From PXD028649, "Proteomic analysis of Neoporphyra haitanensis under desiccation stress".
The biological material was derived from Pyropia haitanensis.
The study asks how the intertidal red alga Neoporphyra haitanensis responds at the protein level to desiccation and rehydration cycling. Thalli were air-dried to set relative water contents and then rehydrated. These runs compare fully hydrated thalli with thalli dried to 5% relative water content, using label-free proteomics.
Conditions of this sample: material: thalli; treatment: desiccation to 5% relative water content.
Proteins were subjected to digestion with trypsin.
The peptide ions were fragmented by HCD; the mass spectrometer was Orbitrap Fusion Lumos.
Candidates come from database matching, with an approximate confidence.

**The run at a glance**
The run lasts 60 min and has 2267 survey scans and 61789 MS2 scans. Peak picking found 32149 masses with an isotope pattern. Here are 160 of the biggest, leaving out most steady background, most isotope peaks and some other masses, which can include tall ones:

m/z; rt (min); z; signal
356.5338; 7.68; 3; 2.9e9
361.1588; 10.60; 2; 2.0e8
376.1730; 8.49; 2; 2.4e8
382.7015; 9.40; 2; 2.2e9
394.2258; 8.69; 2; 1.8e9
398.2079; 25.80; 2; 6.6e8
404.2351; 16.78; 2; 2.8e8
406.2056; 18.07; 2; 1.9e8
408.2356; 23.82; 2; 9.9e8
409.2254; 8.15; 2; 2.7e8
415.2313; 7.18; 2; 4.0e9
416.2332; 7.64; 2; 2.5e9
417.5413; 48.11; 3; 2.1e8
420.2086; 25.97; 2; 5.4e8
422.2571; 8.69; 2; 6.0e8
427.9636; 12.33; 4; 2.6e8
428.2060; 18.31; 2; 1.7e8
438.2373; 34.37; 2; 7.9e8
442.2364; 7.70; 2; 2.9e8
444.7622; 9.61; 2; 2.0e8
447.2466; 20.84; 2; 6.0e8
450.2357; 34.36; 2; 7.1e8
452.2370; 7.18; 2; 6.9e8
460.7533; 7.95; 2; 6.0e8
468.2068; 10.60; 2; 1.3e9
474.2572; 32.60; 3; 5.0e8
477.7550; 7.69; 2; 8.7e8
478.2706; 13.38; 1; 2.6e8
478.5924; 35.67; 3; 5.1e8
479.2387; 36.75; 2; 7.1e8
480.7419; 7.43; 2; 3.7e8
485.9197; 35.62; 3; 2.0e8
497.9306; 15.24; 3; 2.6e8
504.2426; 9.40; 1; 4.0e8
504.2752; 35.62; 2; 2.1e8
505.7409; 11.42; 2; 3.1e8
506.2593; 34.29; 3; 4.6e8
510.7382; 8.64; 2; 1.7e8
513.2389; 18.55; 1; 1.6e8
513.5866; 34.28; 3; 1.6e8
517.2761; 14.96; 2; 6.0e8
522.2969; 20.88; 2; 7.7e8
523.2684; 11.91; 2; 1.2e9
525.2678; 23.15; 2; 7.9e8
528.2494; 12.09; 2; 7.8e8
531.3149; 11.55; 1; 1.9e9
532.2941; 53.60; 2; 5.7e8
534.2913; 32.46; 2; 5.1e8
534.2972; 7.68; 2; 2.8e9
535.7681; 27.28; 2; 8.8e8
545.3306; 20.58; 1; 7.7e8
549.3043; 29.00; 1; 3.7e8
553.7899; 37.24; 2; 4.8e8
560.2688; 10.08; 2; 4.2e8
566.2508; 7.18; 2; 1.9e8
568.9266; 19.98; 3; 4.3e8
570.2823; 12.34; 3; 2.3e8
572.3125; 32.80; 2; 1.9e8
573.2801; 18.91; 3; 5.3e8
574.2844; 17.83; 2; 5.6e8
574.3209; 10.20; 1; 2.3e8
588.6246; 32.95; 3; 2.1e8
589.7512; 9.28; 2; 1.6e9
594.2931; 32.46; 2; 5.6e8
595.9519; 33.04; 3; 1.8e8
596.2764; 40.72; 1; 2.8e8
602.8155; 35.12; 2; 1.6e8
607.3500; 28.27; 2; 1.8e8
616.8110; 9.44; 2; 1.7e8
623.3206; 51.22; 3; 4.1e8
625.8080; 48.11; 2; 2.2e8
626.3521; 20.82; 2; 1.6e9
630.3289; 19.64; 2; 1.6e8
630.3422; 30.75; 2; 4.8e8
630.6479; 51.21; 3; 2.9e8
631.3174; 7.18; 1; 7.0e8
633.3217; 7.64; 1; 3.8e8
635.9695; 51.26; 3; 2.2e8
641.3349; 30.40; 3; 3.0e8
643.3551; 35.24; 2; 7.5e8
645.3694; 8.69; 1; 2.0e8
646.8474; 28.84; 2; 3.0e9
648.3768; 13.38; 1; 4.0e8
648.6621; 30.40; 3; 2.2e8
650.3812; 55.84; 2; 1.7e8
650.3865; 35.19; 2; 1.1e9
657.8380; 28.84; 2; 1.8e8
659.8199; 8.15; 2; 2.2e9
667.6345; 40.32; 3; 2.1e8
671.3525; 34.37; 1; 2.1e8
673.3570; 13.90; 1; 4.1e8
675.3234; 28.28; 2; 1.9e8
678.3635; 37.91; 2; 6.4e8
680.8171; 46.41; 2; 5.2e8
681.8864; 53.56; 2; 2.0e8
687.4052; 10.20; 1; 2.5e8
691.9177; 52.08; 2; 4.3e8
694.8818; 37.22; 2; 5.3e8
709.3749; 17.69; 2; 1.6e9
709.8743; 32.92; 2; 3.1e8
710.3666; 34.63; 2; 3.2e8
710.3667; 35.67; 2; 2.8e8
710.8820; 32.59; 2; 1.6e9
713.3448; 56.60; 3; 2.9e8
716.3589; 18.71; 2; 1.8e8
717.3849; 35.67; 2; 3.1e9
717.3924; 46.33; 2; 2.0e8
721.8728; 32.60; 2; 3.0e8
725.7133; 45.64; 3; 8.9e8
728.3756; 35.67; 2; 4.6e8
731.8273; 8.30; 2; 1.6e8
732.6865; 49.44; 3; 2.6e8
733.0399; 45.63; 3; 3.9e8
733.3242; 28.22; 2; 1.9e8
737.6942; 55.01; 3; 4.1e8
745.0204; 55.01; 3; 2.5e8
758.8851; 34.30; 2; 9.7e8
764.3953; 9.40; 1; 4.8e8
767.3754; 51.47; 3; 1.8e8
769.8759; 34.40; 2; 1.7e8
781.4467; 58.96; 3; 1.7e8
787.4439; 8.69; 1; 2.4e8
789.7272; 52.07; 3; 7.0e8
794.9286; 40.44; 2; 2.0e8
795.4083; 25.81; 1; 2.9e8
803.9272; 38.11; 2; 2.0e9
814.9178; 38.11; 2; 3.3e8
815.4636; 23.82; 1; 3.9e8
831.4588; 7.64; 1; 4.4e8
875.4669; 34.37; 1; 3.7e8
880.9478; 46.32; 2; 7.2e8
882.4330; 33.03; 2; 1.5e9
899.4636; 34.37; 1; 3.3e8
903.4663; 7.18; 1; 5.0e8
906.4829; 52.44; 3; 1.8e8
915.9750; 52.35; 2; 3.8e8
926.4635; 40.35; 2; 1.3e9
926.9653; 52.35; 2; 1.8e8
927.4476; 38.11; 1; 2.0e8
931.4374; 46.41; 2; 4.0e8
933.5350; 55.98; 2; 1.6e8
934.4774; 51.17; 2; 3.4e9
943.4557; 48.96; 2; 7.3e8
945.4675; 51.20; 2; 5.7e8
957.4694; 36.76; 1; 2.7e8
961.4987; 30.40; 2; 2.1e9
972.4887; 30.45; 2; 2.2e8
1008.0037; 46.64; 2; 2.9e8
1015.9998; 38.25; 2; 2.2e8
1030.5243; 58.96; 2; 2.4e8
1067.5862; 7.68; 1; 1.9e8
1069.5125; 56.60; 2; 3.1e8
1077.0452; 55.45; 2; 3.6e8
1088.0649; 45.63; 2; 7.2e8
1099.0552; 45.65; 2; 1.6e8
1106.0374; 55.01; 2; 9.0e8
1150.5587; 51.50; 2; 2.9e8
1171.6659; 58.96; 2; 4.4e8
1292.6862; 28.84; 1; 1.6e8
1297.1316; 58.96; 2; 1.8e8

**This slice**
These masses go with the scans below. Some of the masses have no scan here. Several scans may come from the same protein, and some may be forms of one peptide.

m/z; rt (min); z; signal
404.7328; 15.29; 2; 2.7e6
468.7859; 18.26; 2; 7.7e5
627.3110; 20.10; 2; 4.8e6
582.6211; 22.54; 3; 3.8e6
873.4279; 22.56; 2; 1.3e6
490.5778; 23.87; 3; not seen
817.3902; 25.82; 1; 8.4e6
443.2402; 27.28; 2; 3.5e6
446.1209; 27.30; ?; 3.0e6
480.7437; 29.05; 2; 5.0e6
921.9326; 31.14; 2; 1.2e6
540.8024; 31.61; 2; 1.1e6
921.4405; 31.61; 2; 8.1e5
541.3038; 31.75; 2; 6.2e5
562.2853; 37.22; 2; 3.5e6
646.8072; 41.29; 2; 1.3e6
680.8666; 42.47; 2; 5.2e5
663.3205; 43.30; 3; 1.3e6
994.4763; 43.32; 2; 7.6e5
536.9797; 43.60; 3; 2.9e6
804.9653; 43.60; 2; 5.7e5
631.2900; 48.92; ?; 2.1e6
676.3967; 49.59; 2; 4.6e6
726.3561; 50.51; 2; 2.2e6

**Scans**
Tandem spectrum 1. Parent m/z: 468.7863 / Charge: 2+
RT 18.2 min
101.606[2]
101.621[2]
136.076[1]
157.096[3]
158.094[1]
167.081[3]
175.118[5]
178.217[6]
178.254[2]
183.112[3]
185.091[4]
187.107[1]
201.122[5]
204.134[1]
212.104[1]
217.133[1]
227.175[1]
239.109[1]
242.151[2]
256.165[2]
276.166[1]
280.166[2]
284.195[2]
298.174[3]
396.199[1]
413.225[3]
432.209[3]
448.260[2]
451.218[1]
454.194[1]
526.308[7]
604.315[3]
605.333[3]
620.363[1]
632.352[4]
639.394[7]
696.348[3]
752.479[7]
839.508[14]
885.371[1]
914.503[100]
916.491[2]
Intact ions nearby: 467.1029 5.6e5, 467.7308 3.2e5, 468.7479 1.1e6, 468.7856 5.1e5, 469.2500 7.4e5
Fragment ions: y1+ +R = 175.12, y2+ +T = 276.17, y3+ +H = 413.23, y4+ +I = 526.31, y5+ +L = 639.39, y6+ +L = 752.48, y7+ +S = 839.51, b2+ +PS = 185.09, b3+ +L = 298.17, y1-NH3+ = 158.09, y3-NH3+ = 396.20, b2-H2O+ = 167.08, b3-H2O+ = 280.17, a2+ = 157.10
Call: PSLLIHTR - 0.99

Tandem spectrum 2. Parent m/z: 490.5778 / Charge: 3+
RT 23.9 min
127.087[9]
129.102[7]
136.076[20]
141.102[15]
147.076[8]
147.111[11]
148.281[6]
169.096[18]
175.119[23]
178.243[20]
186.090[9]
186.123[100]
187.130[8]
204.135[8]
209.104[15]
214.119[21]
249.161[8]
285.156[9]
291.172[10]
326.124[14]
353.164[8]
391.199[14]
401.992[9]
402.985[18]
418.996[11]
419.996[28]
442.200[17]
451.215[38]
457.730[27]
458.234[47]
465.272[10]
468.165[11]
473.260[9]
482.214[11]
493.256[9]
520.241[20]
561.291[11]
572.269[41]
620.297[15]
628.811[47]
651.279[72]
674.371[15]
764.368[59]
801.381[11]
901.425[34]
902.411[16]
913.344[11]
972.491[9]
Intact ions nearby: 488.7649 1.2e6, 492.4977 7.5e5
Fragment ions: y1+ +R = 175.12, y3+ +SE = 391.20, y4+ +E = 520.24, y5+ +M = 651.28, y6+ +L = 764.37, y7+ +H = 901.43, y7++ = 451.22, y10++ +GNA = 572.27, y11++ +L = 628.81, b2+ +NV = 214.12, y11-NH3++ = 620.30, a2+ = 186.12, int(NA) = 186.09, int(AH) = 209.10, int(LGN) = 285.16
Call: NVLGNAHLMESER - 0.99

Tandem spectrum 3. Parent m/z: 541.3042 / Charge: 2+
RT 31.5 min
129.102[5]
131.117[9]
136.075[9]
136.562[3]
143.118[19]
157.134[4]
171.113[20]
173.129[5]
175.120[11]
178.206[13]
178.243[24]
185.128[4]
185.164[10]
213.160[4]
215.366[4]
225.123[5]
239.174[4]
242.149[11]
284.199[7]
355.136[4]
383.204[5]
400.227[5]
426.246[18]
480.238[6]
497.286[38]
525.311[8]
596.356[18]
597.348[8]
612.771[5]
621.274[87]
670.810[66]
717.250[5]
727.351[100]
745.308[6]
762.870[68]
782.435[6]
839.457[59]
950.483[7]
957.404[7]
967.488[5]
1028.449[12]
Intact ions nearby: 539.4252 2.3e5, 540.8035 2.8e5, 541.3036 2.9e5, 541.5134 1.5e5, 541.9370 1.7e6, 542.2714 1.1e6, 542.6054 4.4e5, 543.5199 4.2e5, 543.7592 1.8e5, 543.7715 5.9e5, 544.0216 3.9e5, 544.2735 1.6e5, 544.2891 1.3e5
Fragment ions: y1+ +R = 175.12, y4+ +GPP = 426.25, y5+ +V = 525.31, y6+ +A = 596.36, y7+ +W = 782.44, y8+ +G = 839.46, b2+ +LQ = 242.15, y7-NH3++ = 383.20, y9-NH3+ = 950.48, b2-NH3+ = 225.12
Call: LQGWAVGPPR picked at isotope +1 - 0.99

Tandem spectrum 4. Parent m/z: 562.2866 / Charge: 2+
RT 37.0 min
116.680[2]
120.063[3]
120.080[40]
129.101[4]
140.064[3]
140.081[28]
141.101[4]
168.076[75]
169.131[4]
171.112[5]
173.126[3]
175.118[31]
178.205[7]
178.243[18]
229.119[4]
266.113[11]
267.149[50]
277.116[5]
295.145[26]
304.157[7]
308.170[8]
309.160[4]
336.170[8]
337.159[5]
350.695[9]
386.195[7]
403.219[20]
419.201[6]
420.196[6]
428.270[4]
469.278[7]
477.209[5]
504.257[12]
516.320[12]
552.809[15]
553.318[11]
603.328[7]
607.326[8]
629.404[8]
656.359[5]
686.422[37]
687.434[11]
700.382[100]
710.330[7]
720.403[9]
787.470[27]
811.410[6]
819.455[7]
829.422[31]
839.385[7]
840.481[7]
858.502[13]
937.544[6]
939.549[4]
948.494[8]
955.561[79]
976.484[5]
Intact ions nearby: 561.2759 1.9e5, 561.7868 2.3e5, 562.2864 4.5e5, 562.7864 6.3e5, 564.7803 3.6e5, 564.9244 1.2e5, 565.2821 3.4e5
Fragment ions: y1+ +R = 175.12, y3+ +PM = 403.22, y4+ +T = 504.26, y5+ +V = 603.33, y6+ +P = 700.38, y6++ = 350.70, y7+ +E = 829.42, y8+ +F = 976.48, b2+ +FF = 295.15, y7-H2O+ = 811.41, a2+ = 267.15, immonium F = 120.08
Call: FFEPVTPMR - 0.99

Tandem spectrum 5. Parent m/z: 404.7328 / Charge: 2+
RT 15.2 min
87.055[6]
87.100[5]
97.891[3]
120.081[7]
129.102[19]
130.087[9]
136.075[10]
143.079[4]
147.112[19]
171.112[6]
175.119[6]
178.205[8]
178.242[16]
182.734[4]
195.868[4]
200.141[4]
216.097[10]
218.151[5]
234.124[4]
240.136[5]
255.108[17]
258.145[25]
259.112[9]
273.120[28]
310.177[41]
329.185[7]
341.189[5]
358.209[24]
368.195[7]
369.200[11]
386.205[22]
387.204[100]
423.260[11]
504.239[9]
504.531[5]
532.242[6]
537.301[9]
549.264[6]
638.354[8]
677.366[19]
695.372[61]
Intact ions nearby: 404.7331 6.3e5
Fragment ions: y1+ +K = 147.11, y2+ +Y = 310.18, y3+ +L = 423.26, y4+ +N = 537.30, y5+ +T = 638.35, y6+ +G = 695.37, b2+ +IG = 171.11, b4+ +TN = 386.21, y1-H2O+ = 129.10, y1-NH3+ = 130.09, y6-H2O+ = 677.37, b4-H2O+ = 368.20, a4+ = 358.21, int(GTN-H2O) = 255.11, int(GTN) = 273.12, int(TNL) = 329.19, immonium N = 87.06, immonium Y = 136.08
Call: IGTNLYK - 0.98

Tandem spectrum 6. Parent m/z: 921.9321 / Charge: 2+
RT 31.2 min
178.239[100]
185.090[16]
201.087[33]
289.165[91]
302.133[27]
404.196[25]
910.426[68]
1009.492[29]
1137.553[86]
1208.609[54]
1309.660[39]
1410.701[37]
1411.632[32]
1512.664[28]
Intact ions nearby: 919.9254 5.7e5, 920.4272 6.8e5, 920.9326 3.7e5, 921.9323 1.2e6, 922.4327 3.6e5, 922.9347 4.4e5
Fragment ions: y3+ +GGR = 289.17, y4+ +N(+0.98) = 404.20, y8+ = 910.43, y9+ +V = 1009.49, y11+ +GA = 1137.55, y12+ +A = 1208.61, y13+ +T = 1309.66, y14+ +T = 1410.70, b2+ +AE = 201.09
Call: AEMTTTAGAVYLTEN(+0.98)GGR - 0.98

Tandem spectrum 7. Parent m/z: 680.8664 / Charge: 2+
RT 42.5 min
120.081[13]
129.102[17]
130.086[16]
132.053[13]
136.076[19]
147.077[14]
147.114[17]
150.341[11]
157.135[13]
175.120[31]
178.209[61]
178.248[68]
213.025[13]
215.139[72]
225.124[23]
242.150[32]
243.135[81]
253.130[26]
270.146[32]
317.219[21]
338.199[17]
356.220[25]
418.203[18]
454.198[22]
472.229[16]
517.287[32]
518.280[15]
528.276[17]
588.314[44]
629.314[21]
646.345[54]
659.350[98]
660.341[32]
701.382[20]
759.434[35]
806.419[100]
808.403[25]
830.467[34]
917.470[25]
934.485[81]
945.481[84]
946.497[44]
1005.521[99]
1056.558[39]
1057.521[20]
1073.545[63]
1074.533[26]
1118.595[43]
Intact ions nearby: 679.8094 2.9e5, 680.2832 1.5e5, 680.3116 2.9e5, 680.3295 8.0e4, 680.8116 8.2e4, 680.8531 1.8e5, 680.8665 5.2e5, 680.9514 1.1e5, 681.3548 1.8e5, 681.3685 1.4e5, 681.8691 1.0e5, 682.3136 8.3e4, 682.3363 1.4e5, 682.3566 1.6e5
Fragment ions: y1+ +R = 175.12, y3+ +NE = 418.20, y5+ +AV = 588.31, y6+ +A = 659.35, y7+ +F = 806.42, y8+ +Q = 934.49, y9+ +A = 1005.52, y10+ +L = 1118.60, b2+ +EL = 243.14, b3+ +L = 356.22, b2-H2O+ = 225.12, a2+ = 215.14, int(AAV) = 242.15, immonium F = 120.08
Call: ELLAQFAAVNER - 0.99

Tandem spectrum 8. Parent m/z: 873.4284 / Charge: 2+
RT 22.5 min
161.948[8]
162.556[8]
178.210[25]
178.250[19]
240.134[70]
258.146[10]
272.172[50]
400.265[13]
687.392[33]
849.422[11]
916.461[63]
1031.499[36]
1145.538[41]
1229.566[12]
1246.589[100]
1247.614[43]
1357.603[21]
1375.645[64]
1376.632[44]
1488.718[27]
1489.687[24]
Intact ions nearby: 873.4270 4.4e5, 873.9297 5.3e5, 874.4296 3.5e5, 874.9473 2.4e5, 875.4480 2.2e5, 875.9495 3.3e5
Fragment ions: y2+ +PR = 272.17, y3+ +K = 400.27, y8+ = 916.46, y9+ +D = 1031.50, y10+ +N = 1145.54, y11+ +T = 1246.59, y12+ +E = 1375.65, y13+ +L = 1488.72, b3+ +GTV = 258.15, y11-NH3+ = 1229.57, y12-H2O+ = 1357.60, b3-H2O+ = 240.13
Call: GTVLETNDGGD(+14.02)SWKPR - 0.60 or GTVLETNDGGDSWK(+14.02)PR - 0.20 or anything else - 0.20
The peaks do not settle the modification site.

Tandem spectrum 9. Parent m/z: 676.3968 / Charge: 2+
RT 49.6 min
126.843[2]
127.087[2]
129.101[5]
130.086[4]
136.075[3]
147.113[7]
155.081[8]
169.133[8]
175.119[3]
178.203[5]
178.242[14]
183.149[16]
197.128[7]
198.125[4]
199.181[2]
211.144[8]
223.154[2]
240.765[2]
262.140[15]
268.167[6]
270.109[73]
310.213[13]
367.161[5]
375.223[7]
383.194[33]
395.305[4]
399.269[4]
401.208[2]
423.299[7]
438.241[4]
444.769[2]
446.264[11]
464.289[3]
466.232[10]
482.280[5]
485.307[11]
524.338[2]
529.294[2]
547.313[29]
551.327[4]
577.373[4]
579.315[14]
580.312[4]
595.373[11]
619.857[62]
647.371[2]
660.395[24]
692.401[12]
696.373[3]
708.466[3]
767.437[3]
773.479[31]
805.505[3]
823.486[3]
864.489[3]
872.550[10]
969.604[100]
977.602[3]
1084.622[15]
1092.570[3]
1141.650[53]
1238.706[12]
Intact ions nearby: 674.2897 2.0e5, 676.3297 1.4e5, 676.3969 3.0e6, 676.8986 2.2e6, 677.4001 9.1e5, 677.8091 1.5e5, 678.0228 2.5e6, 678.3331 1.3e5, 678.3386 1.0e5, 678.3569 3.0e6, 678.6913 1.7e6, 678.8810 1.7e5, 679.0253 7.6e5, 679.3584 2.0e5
Fragment ions: y1+ +K = 147.11, y2+ +D = 262.14, y3+ +L = 375.22, y4+ +A = 446.26, y5+ +T = 547.31, y6+ +I = 660.40, y7+ +L = 773.48, y8+ +V = 872.55, y9+ +P = 969.60, y9++ = 485.31, y10+ +D = 1084.62, y11+ +G = 1141.65, y12+ +P = 1238.71, y12++ = 619.86, b2+ +LP = 211.14, b3+ +G = 268.17, b4+ +D = 383.19, b6+ +PV = 579.32, b7+ +L = 692.40, y1-H2O+ = 129.10, y1-NH3+ = 130.09, y5-H2O+ = 529.29, a2+ = 183.15, int(PG-CO) = 127.09, int(PG) = 155.08, int(PV-CO) = 169.13, int(PV) = 197.13, int(PGD) = 270.11, int(PVL) = 310.21, int(PGDP) = 367.16, int(PVLI) = 423.30, int(PGDPV) = 466.23
Call: LPGDPVLITALDK - 0.99

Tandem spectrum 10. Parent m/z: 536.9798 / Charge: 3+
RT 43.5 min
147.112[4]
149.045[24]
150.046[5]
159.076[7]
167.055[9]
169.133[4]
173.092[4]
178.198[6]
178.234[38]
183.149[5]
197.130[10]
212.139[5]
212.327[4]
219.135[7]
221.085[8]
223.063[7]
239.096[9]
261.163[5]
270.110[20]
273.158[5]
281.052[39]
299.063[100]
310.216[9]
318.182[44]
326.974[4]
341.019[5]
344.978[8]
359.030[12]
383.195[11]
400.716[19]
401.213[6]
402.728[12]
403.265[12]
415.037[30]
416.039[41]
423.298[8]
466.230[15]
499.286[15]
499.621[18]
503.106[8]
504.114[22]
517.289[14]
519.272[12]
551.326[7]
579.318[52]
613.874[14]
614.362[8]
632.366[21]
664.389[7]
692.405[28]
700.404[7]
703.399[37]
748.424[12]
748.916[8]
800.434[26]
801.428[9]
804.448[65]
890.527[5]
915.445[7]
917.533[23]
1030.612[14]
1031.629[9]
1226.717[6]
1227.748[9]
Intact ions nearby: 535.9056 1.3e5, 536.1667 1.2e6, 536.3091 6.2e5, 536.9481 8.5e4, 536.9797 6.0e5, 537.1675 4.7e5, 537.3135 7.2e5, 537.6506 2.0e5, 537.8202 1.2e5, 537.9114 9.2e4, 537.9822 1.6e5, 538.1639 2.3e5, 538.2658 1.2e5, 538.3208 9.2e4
Against scan 9, this peptide measures about 257.14 Da heavier. The peaks in common include scan 9's b4+, b6+, b7+ and y1+. Moved by the same mass: scan 9's y2+ to 519.27 (y4+ here), y3+ to 632.37 (y5+ here), y4+ to 703.40 (y6+ here), y5+ to 804.45 (y7+ here), y6+ to 917.53 (y8+ here).
Fragment ions: y1+ +K = 147.11, y4+ +DKE = 519.27, y5+ +L = 632.37, y6+ +A = 703.40, y7+ +T = 804.45, y7++ = 402.73, y8+ +I = 917.53, y9+ +L = 1030.61, y11+ +PV = 1226.72, y11++ = 613.87, y14++ +PGD = 748.42, y14+++ = 499.29, b4+ = 383.20, b6+ +PV = 579.32, b7+ +L = 692.41, y5-H2O+ = 614.36, a2+ = 183.15, int(PGD) = 270.11, int(PVLI) = 423.30, int(PGDPV) = 466.23, y14+++ iso1 = 499.62
Call: LPGDPVLITALDKEK - 0.99

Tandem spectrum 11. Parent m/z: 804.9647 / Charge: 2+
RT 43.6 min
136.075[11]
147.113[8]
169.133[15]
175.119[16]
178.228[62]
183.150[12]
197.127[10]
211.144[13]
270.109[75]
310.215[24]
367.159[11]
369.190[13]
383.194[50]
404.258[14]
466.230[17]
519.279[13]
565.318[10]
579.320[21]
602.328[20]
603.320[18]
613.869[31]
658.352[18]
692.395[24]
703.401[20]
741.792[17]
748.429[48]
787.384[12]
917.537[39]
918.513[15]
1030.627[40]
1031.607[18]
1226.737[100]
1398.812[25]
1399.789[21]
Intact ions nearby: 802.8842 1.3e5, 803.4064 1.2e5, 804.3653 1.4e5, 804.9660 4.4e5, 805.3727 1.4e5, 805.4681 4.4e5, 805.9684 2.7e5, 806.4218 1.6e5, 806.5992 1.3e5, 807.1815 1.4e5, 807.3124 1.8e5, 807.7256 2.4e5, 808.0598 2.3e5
The same neutral mass as scan 10, at another charge and at about the same time. Shared peaks include scan 10's y1+, y4+, y6+, y8+, y9+, y11+, y11++ and y14++.
Fragment ions: y1+ +K = 147.11, y3+ +KE = 404.26, y4+ +D = 519.28, y6+ +AL = 703.40, y8+ +IT = 917.54, y9+ +L = 1030.63, y11+ +PV = 1226.74, y11++ = 613.87, y13+ +GD = 1398.81, y14++ +P = 748.43, b2+ +LP = 211.14, b4+ +GD = 383.19, b6+ +PV = 579.32, b7+ +L = 692.40, a2+ = 183.15, int(PV-CO) = 169.13, int(PV) = 197.13, int(PGD) = 270.11, int(PVL) = 310.22, int(PGDPV) = 466.23
Call: LPGDPVLITALDKEK - 0.99

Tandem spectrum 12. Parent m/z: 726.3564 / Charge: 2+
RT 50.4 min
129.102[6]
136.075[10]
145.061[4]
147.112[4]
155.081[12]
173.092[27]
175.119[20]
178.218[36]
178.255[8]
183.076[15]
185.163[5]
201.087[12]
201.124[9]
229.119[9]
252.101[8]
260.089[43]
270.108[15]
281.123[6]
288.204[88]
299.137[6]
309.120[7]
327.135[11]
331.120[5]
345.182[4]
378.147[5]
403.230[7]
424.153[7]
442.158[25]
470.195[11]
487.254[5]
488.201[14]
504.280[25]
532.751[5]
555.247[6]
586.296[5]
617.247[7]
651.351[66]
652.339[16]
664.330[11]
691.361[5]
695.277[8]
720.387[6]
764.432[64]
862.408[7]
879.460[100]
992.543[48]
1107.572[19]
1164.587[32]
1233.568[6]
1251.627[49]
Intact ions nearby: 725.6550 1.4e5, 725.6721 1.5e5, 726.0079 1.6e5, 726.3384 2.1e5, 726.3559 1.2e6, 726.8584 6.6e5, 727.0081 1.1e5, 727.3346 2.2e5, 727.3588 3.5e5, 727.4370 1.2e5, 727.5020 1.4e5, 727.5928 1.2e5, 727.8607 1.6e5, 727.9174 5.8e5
Fragment ions: y1+ +R = 175.12, y2+ +I = 288.20, y3+ +D = 403.23, y4+ +T = 504.28, y5+ +F = 651.35, y6+ +L = 764.43, y7+ +D = 879.46, y8+ +L = 992.54, y9+ +D = 1107.57, y10+ +G = 1164.59, y11+ +S = 1251.63, b2+ +EA = 201.09, y4-NH3+ = 487.25, b2-H2O+ = 183.08, b3-H2O+ = 270.11, b4-H2O+ = 327.14, b5-H2O+ = 442.16, b6-H2O+ = 555.25, a2+ = 173.09, int(SG) = 145.06, int(DL-CO) = 201.12, int(DL) = 229.12, int(SGD) = 260.09
Call: EASGDLDLFTDIR - 0.99

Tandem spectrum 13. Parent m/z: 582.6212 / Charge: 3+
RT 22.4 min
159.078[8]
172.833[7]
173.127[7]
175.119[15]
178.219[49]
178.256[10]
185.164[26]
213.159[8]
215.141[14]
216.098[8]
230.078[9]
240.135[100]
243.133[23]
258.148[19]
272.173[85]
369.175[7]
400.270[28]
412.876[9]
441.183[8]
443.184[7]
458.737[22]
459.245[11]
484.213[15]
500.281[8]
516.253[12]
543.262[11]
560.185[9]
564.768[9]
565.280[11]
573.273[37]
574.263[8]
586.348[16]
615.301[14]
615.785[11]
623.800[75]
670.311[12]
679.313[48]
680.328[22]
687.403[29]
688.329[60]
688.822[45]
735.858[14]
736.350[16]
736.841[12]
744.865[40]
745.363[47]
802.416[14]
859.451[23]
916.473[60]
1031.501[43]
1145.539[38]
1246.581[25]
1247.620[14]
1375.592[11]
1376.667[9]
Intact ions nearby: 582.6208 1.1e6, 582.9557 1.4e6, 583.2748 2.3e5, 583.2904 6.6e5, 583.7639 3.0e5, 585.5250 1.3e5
Fragment ions: nothing assigned
Call: no confident match

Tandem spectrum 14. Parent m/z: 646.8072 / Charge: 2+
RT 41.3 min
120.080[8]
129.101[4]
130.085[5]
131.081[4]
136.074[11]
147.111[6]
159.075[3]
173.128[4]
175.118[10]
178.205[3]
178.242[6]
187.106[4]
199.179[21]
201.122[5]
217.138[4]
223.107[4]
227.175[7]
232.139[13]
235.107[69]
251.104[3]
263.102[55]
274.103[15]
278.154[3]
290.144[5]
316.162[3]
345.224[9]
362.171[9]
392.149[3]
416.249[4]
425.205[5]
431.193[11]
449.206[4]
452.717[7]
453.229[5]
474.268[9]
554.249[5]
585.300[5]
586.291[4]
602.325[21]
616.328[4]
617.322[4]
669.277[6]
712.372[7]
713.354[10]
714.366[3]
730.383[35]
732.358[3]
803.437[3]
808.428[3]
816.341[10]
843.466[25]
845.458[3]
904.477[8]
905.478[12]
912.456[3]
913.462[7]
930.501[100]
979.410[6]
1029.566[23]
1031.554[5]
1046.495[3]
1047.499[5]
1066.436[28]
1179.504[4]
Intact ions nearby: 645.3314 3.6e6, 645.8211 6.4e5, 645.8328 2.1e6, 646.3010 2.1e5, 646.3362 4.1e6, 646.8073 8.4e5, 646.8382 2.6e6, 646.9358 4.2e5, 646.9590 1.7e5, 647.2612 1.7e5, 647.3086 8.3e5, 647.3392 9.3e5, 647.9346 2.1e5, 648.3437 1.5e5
Fragment ions: y1+ +K = 147.11, y3+ +YD = 425.21, y4+ +E = 554.25, y5+ +D = 669.28, y6+ +F = 816.34, y7+ +Y = 979.41, y8+ +S = 1066.44, y9+ +L = 1179.50, b2+ +LL = 227.18, y1-H2O+ = 129.10, y1-NH3+ = 130.09, a2+ = 199.18, immonium F = 120.08, immonium Y = 136.07
Call: LLSYFDEYDK - 0.99
Probable second peptide in the scan: DFVSLQQEIGR, 2+, precursor 646.34. Ions: y1+ = 175.12, y2+ = 232.14, b2+ = 263.10, y3+ = 345.22, b3+ = 362.17, b4+ = 449.21, y4+ = 474.27, y5+ = 602.33, y6+ = 730.38, y7+ = 843.47, y8+ = 930.50, y9+ = 1029.57

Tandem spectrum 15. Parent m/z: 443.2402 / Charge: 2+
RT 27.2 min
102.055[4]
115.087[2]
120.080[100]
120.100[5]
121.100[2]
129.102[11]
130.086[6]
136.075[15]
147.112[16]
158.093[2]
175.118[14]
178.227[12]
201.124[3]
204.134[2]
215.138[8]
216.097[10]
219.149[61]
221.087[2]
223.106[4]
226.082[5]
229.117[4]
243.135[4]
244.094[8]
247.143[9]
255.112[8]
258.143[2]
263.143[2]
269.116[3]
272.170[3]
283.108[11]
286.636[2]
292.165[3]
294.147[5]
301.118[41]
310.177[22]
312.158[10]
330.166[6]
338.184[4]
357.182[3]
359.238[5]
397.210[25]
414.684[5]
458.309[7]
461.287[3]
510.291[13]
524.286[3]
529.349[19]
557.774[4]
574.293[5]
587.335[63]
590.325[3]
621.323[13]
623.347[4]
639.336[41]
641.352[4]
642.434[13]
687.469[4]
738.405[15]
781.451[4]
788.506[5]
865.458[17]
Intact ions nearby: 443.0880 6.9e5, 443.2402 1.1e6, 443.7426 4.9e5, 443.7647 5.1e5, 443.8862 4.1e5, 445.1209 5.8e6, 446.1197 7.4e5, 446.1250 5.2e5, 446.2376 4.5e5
Fragment ions: y1+ +K = 147.11, y2+ +Y = 310.18, y3+ +S = 397.21, y4+ +L = 510.29, y5+ +E = 639.34, y6+ +V = 738.41, b2+ +FV = 247.14, y1-H2O+ = 129.10, y1-NH3+ = 130.09, y2-H2O+ = 292.17, y5-H2O+ = 621.32, a2+ = 219.15, int(LS) = 201.12, int(EL-CO) = 215.14, int(VE) = 229.12, int(EL) = 243.14, int(ELS-H2O) = 312.16, int(ELS) = 330.17, immonium E = 102.06, immonium F = 120.08, immonium Y = 136.08
Call: FVELSYK - 0.99

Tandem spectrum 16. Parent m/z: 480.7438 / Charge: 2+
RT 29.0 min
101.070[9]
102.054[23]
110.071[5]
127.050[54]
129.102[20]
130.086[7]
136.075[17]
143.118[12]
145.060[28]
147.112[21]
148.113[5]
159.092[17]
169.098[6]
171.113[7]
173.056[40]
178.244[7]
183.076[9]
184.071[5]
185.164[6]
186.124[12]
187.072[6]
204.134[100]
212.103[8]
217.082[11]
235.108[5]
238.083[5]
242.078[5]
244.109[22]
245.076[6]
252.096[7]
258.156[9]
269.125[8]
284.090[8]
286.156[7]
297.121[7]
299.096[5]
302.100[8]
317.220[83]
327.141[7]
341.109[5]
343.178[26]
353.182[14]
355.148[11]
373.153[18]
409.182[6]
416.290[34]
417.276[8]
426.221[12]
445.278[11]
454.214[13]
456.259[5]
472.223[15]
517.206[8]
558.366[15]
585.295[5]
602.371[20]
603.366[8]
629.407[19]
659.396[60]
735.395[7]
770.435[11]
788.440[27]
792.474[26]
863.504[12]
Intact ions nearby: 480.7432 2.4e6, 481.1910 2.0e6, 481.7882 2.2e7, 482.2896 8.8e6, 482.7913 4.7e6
Fragment ions: y1+ +K = 147.11, y2+ +G = 204.13, y3+ +I = 317.22, y4+ +V = 416.29, y5+ +W = 602.37, y6+ +G = 659.40, y7+ +E = 788.44, b2+ +GD = 173.06, b3+ +E = 302.10, y1-H2O+ = 129.10, y1-NH3+ = 130.09, y2-H2O+ = 186.12, y7-H2O+ = 770.44, b3-H2O+ = 284.09, b4-H2O+ = 341.11, a2+ = 145.06, p-NH3++ = 472.22, int(IG-CO) = 143.12, int(IG) = 171.11, int(EG) = 187.07, int(GW) = 244.11, int(WV) = 286.16, int(GWV) = 343.18, int(EGW) = 373.15, immonium E = 102.05, immonium W = 159.09
Call: GDEGWVIGK - 0.99

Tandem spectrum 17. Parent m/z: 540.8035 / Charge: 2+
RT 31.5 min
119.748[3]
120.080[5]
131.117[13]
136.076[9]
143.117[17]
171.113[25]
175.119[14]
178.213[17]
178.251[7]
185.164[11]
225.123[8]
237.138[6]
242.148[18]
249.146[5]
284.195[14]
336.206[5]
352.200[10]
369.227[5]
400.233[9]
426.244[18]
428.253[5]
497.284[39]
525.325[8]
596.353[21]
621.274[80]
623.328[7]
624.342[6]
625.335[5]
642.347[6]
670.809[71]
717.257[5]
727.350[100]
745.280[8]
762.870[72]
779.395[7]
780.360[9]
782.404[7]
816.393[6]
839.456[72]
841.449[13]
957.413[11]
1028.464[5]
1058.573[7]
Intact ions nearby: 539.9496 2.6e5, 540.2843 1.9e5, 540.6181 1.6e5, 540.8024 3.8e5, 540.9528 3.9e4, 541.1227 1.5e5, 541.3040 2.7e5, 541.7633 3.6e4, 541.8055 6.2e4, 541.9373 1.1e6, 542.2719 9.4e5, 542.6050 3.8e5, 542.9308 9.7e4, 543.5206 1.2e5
Fragment ions: y1+ +R = 175.12, y3+ +PP = 369.23, y4+ +G = 426.24, y5+ +V = 525.33, y6+ +A = 596.35, y8+ +GW = 839.46, b2+ +LQ = 242.15, y3-NH3+ = 352.20, b2-NH3+ = 225.12
Call: LQGWAVGPPR - 0.95

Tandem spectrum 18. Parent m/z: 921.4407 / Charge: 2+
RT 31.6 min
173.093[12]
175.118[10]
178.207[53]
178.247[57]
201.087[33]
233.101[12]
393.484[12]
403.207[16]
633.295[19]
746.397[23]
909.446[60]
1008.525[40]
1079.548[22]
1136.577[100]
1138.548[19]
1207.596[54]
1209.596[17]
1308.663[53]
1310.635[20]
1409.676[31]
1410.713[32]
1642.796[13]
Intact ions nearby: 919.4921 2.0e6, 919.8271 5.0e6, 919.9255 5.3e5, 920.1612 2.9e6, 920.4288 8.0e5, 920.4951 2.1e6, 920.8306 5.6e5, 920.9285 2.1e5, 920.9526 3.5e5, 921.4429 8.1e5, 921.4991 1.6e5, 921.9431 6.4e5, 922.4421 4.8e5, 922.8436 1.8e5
Compared with scan 6, the neutral mass is about 0.98 Da lighter. Recurring here: scan 6's b2+. Moved by the same mass: that scan's y4+ to 403.21, y8+ to 909.45, y9+ to 1008.53, y11+ to 1136.58, y13+ to 1308.66.
Fragment ions: y1+ +R = 175.12, y4+ +NGG = 403.21, y6+ +TE = 633.30, y8+ +YL = 909.45, y9+ +V = 1008.53, y10+ +A = 1079.55, y11+ +G = 1136.58, y12+ +A = 1207.60, y13+ +T = 1308.66, y14+ +T = 1409.68, b2+ +AE = 201.09, b12+ = 1209.60, b13+ +T = 1310.64, a2+ = 173.09
Call: AEMTTTAGAVYLTENGGR - 0.99

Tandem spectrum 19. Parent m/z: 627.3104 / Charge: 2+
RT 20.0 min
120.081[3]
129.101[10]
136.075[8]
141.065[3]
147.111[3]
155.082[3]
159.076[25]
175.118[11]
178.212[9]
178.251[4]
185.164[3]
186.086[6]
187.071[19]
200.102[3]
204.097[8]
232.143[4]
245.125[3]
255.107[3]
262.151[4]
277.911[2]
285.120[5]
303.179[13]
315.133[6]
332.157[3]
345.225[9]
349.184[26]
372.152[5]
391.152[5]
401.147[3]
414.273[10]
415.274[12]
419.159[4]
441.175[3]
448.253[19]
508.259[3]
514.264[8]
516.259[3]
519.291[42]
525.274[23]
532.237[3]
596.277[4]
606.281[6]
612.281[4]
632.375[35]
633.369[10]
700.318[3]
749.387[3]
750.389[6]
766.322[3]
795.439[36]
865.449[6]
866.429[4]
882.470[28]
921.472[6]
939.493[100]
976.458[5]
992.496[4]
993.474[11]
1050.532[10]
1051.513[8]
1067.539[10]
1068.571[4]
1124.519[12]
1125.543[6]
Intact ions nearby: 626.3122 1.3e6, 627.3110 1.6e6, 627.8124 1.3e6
Fragment ions: nothing assigned
Call: no reliable match

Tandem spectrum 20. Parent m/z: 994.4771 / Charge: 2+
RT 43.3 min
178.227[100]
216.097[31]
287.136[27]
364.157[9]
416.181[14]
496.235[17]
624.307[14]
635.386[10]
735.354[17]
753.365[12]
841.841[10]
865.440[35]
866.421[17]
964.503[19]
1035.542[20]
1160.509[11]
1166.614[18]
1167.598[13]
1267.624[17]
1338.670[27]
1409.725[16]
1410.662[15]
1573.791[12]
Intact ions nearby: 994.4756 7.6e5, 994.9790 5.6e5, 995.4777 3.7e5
Fragment ions: y4+ = 496.24, y5+ +Q = 624.31, y7+ +LQ = 865.44, y8+ +V = 964.50, y9+ +A = 1035.54, y11+ +TM = 1267.62, y12+ +A = 1338.67, y13+ +A = 1409.73, b2+ +SQ = 216.10, b3+ +A = 287.14, b4+ +E = 416.18
Call: SQAEYAATMAVLQQEGYK - 0.99

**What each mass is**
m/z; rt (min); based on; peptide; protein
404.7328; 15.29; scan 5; IGTNLYK; Uncharacterized protein (A0ACC3BPU9)
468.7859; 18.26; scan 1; PSLLIHTR; Uncharacterized protein (A0ACC3BPU9)
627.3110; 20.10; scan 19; unlabelled; -
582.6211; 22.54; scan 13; unlabelled; -
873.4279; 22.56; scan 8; GTVLETNDGGD(+14.02)SWKPR (uncertain); Uncharacterized protein (A0ACC3BPU9), if the peptide is right
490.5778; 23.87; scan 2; NVLGNAHLMESER; Uncharacterized protein (A0ACC3CF90)
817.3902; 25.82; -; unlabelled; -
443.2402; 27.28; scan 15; FVELSYK; Uncharacterized protein (A0ACC3CF90)
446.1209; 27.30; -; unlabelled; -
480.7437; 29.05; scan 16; GDEGWVIGK; Uncharacterized protein (A0ACC3BPU9)
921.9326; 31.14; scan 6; AEMTTTAGAVYLTEN(+0.98)GGR; Uncharacterized protein (A0ACC3BPU9)
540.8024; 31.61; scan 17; LQGWAVGPPR; Uncharacterized protein (A0ACC3CK57)
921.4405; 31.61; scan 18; AEMTTTAGAVYLTENGGR; Uncharacterized protein (A0ACC3BPU9)
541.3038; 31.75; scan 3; LQGWAVGPPR picked at isotope +1; Uncharacterized protein (A0ACC3CK57)
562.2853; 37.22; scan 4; FFEPVTPMR; Uncharacterized protein (A0ACC3CF90)
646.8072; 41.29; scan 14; LLSYFDEYDK; Uncharacterized protein (A0ACC3BL26)
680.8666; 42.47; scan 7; ELLAQFAAVNER; Uncharacterized protein (A0ACC3BTR8)
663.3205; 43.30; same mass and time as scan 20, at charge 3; SQAEYAATMAVLQQEGYK; Uncharacterized protein (A0ACC3CF90)
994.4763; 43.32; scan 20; SQAEYAATMAVLQQEGYK; Uncharacterized protein (A0ACC3CF90)
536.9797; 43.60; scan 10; LPGDPVLITALDKEK; Uncharacterized protein (A0ACC3BPU9)
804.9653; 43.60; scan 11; LPGDPVLITALDKEK; Uncharacterized protein (A0ACC3BPU9)
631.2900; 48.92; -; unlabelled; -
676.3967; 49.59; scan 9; LPGDPVLITALDK; Uncharacterized protein (A0ACC3BPU9)
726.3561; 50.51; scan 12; EASGDLDLFTDIR; Uncharacterized protein (A0ACC3CK57)

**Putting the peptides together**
- Scans 1, 5, 6, 9, 10, 11, 16 and 18: 6 peptides of Uncharacterized protein (I4F81_002242, A0ACC3BPU9, Pyropia yezoensis). These scans cover residues 203-219, 234-266 and 432-438 of its 464 residues. Scan 8 may belong here too.
- Scans 2, 4, 15 and 20: 4 peptides of Uncharacterized protein (I4F81_011248, A0ACC3CF90, Pyropia yezoensis). These scans cover residues 195-207, 240-255 and 264-281 of its 492 residues.
- Scans 3, 12 and 17: 2 peptides of Uncharacterized protein (I4F81_012744, A0ACC3CK57, Pyropia yezoensis). These scans cover residues 230-242 and 326-335 of its 359 residues.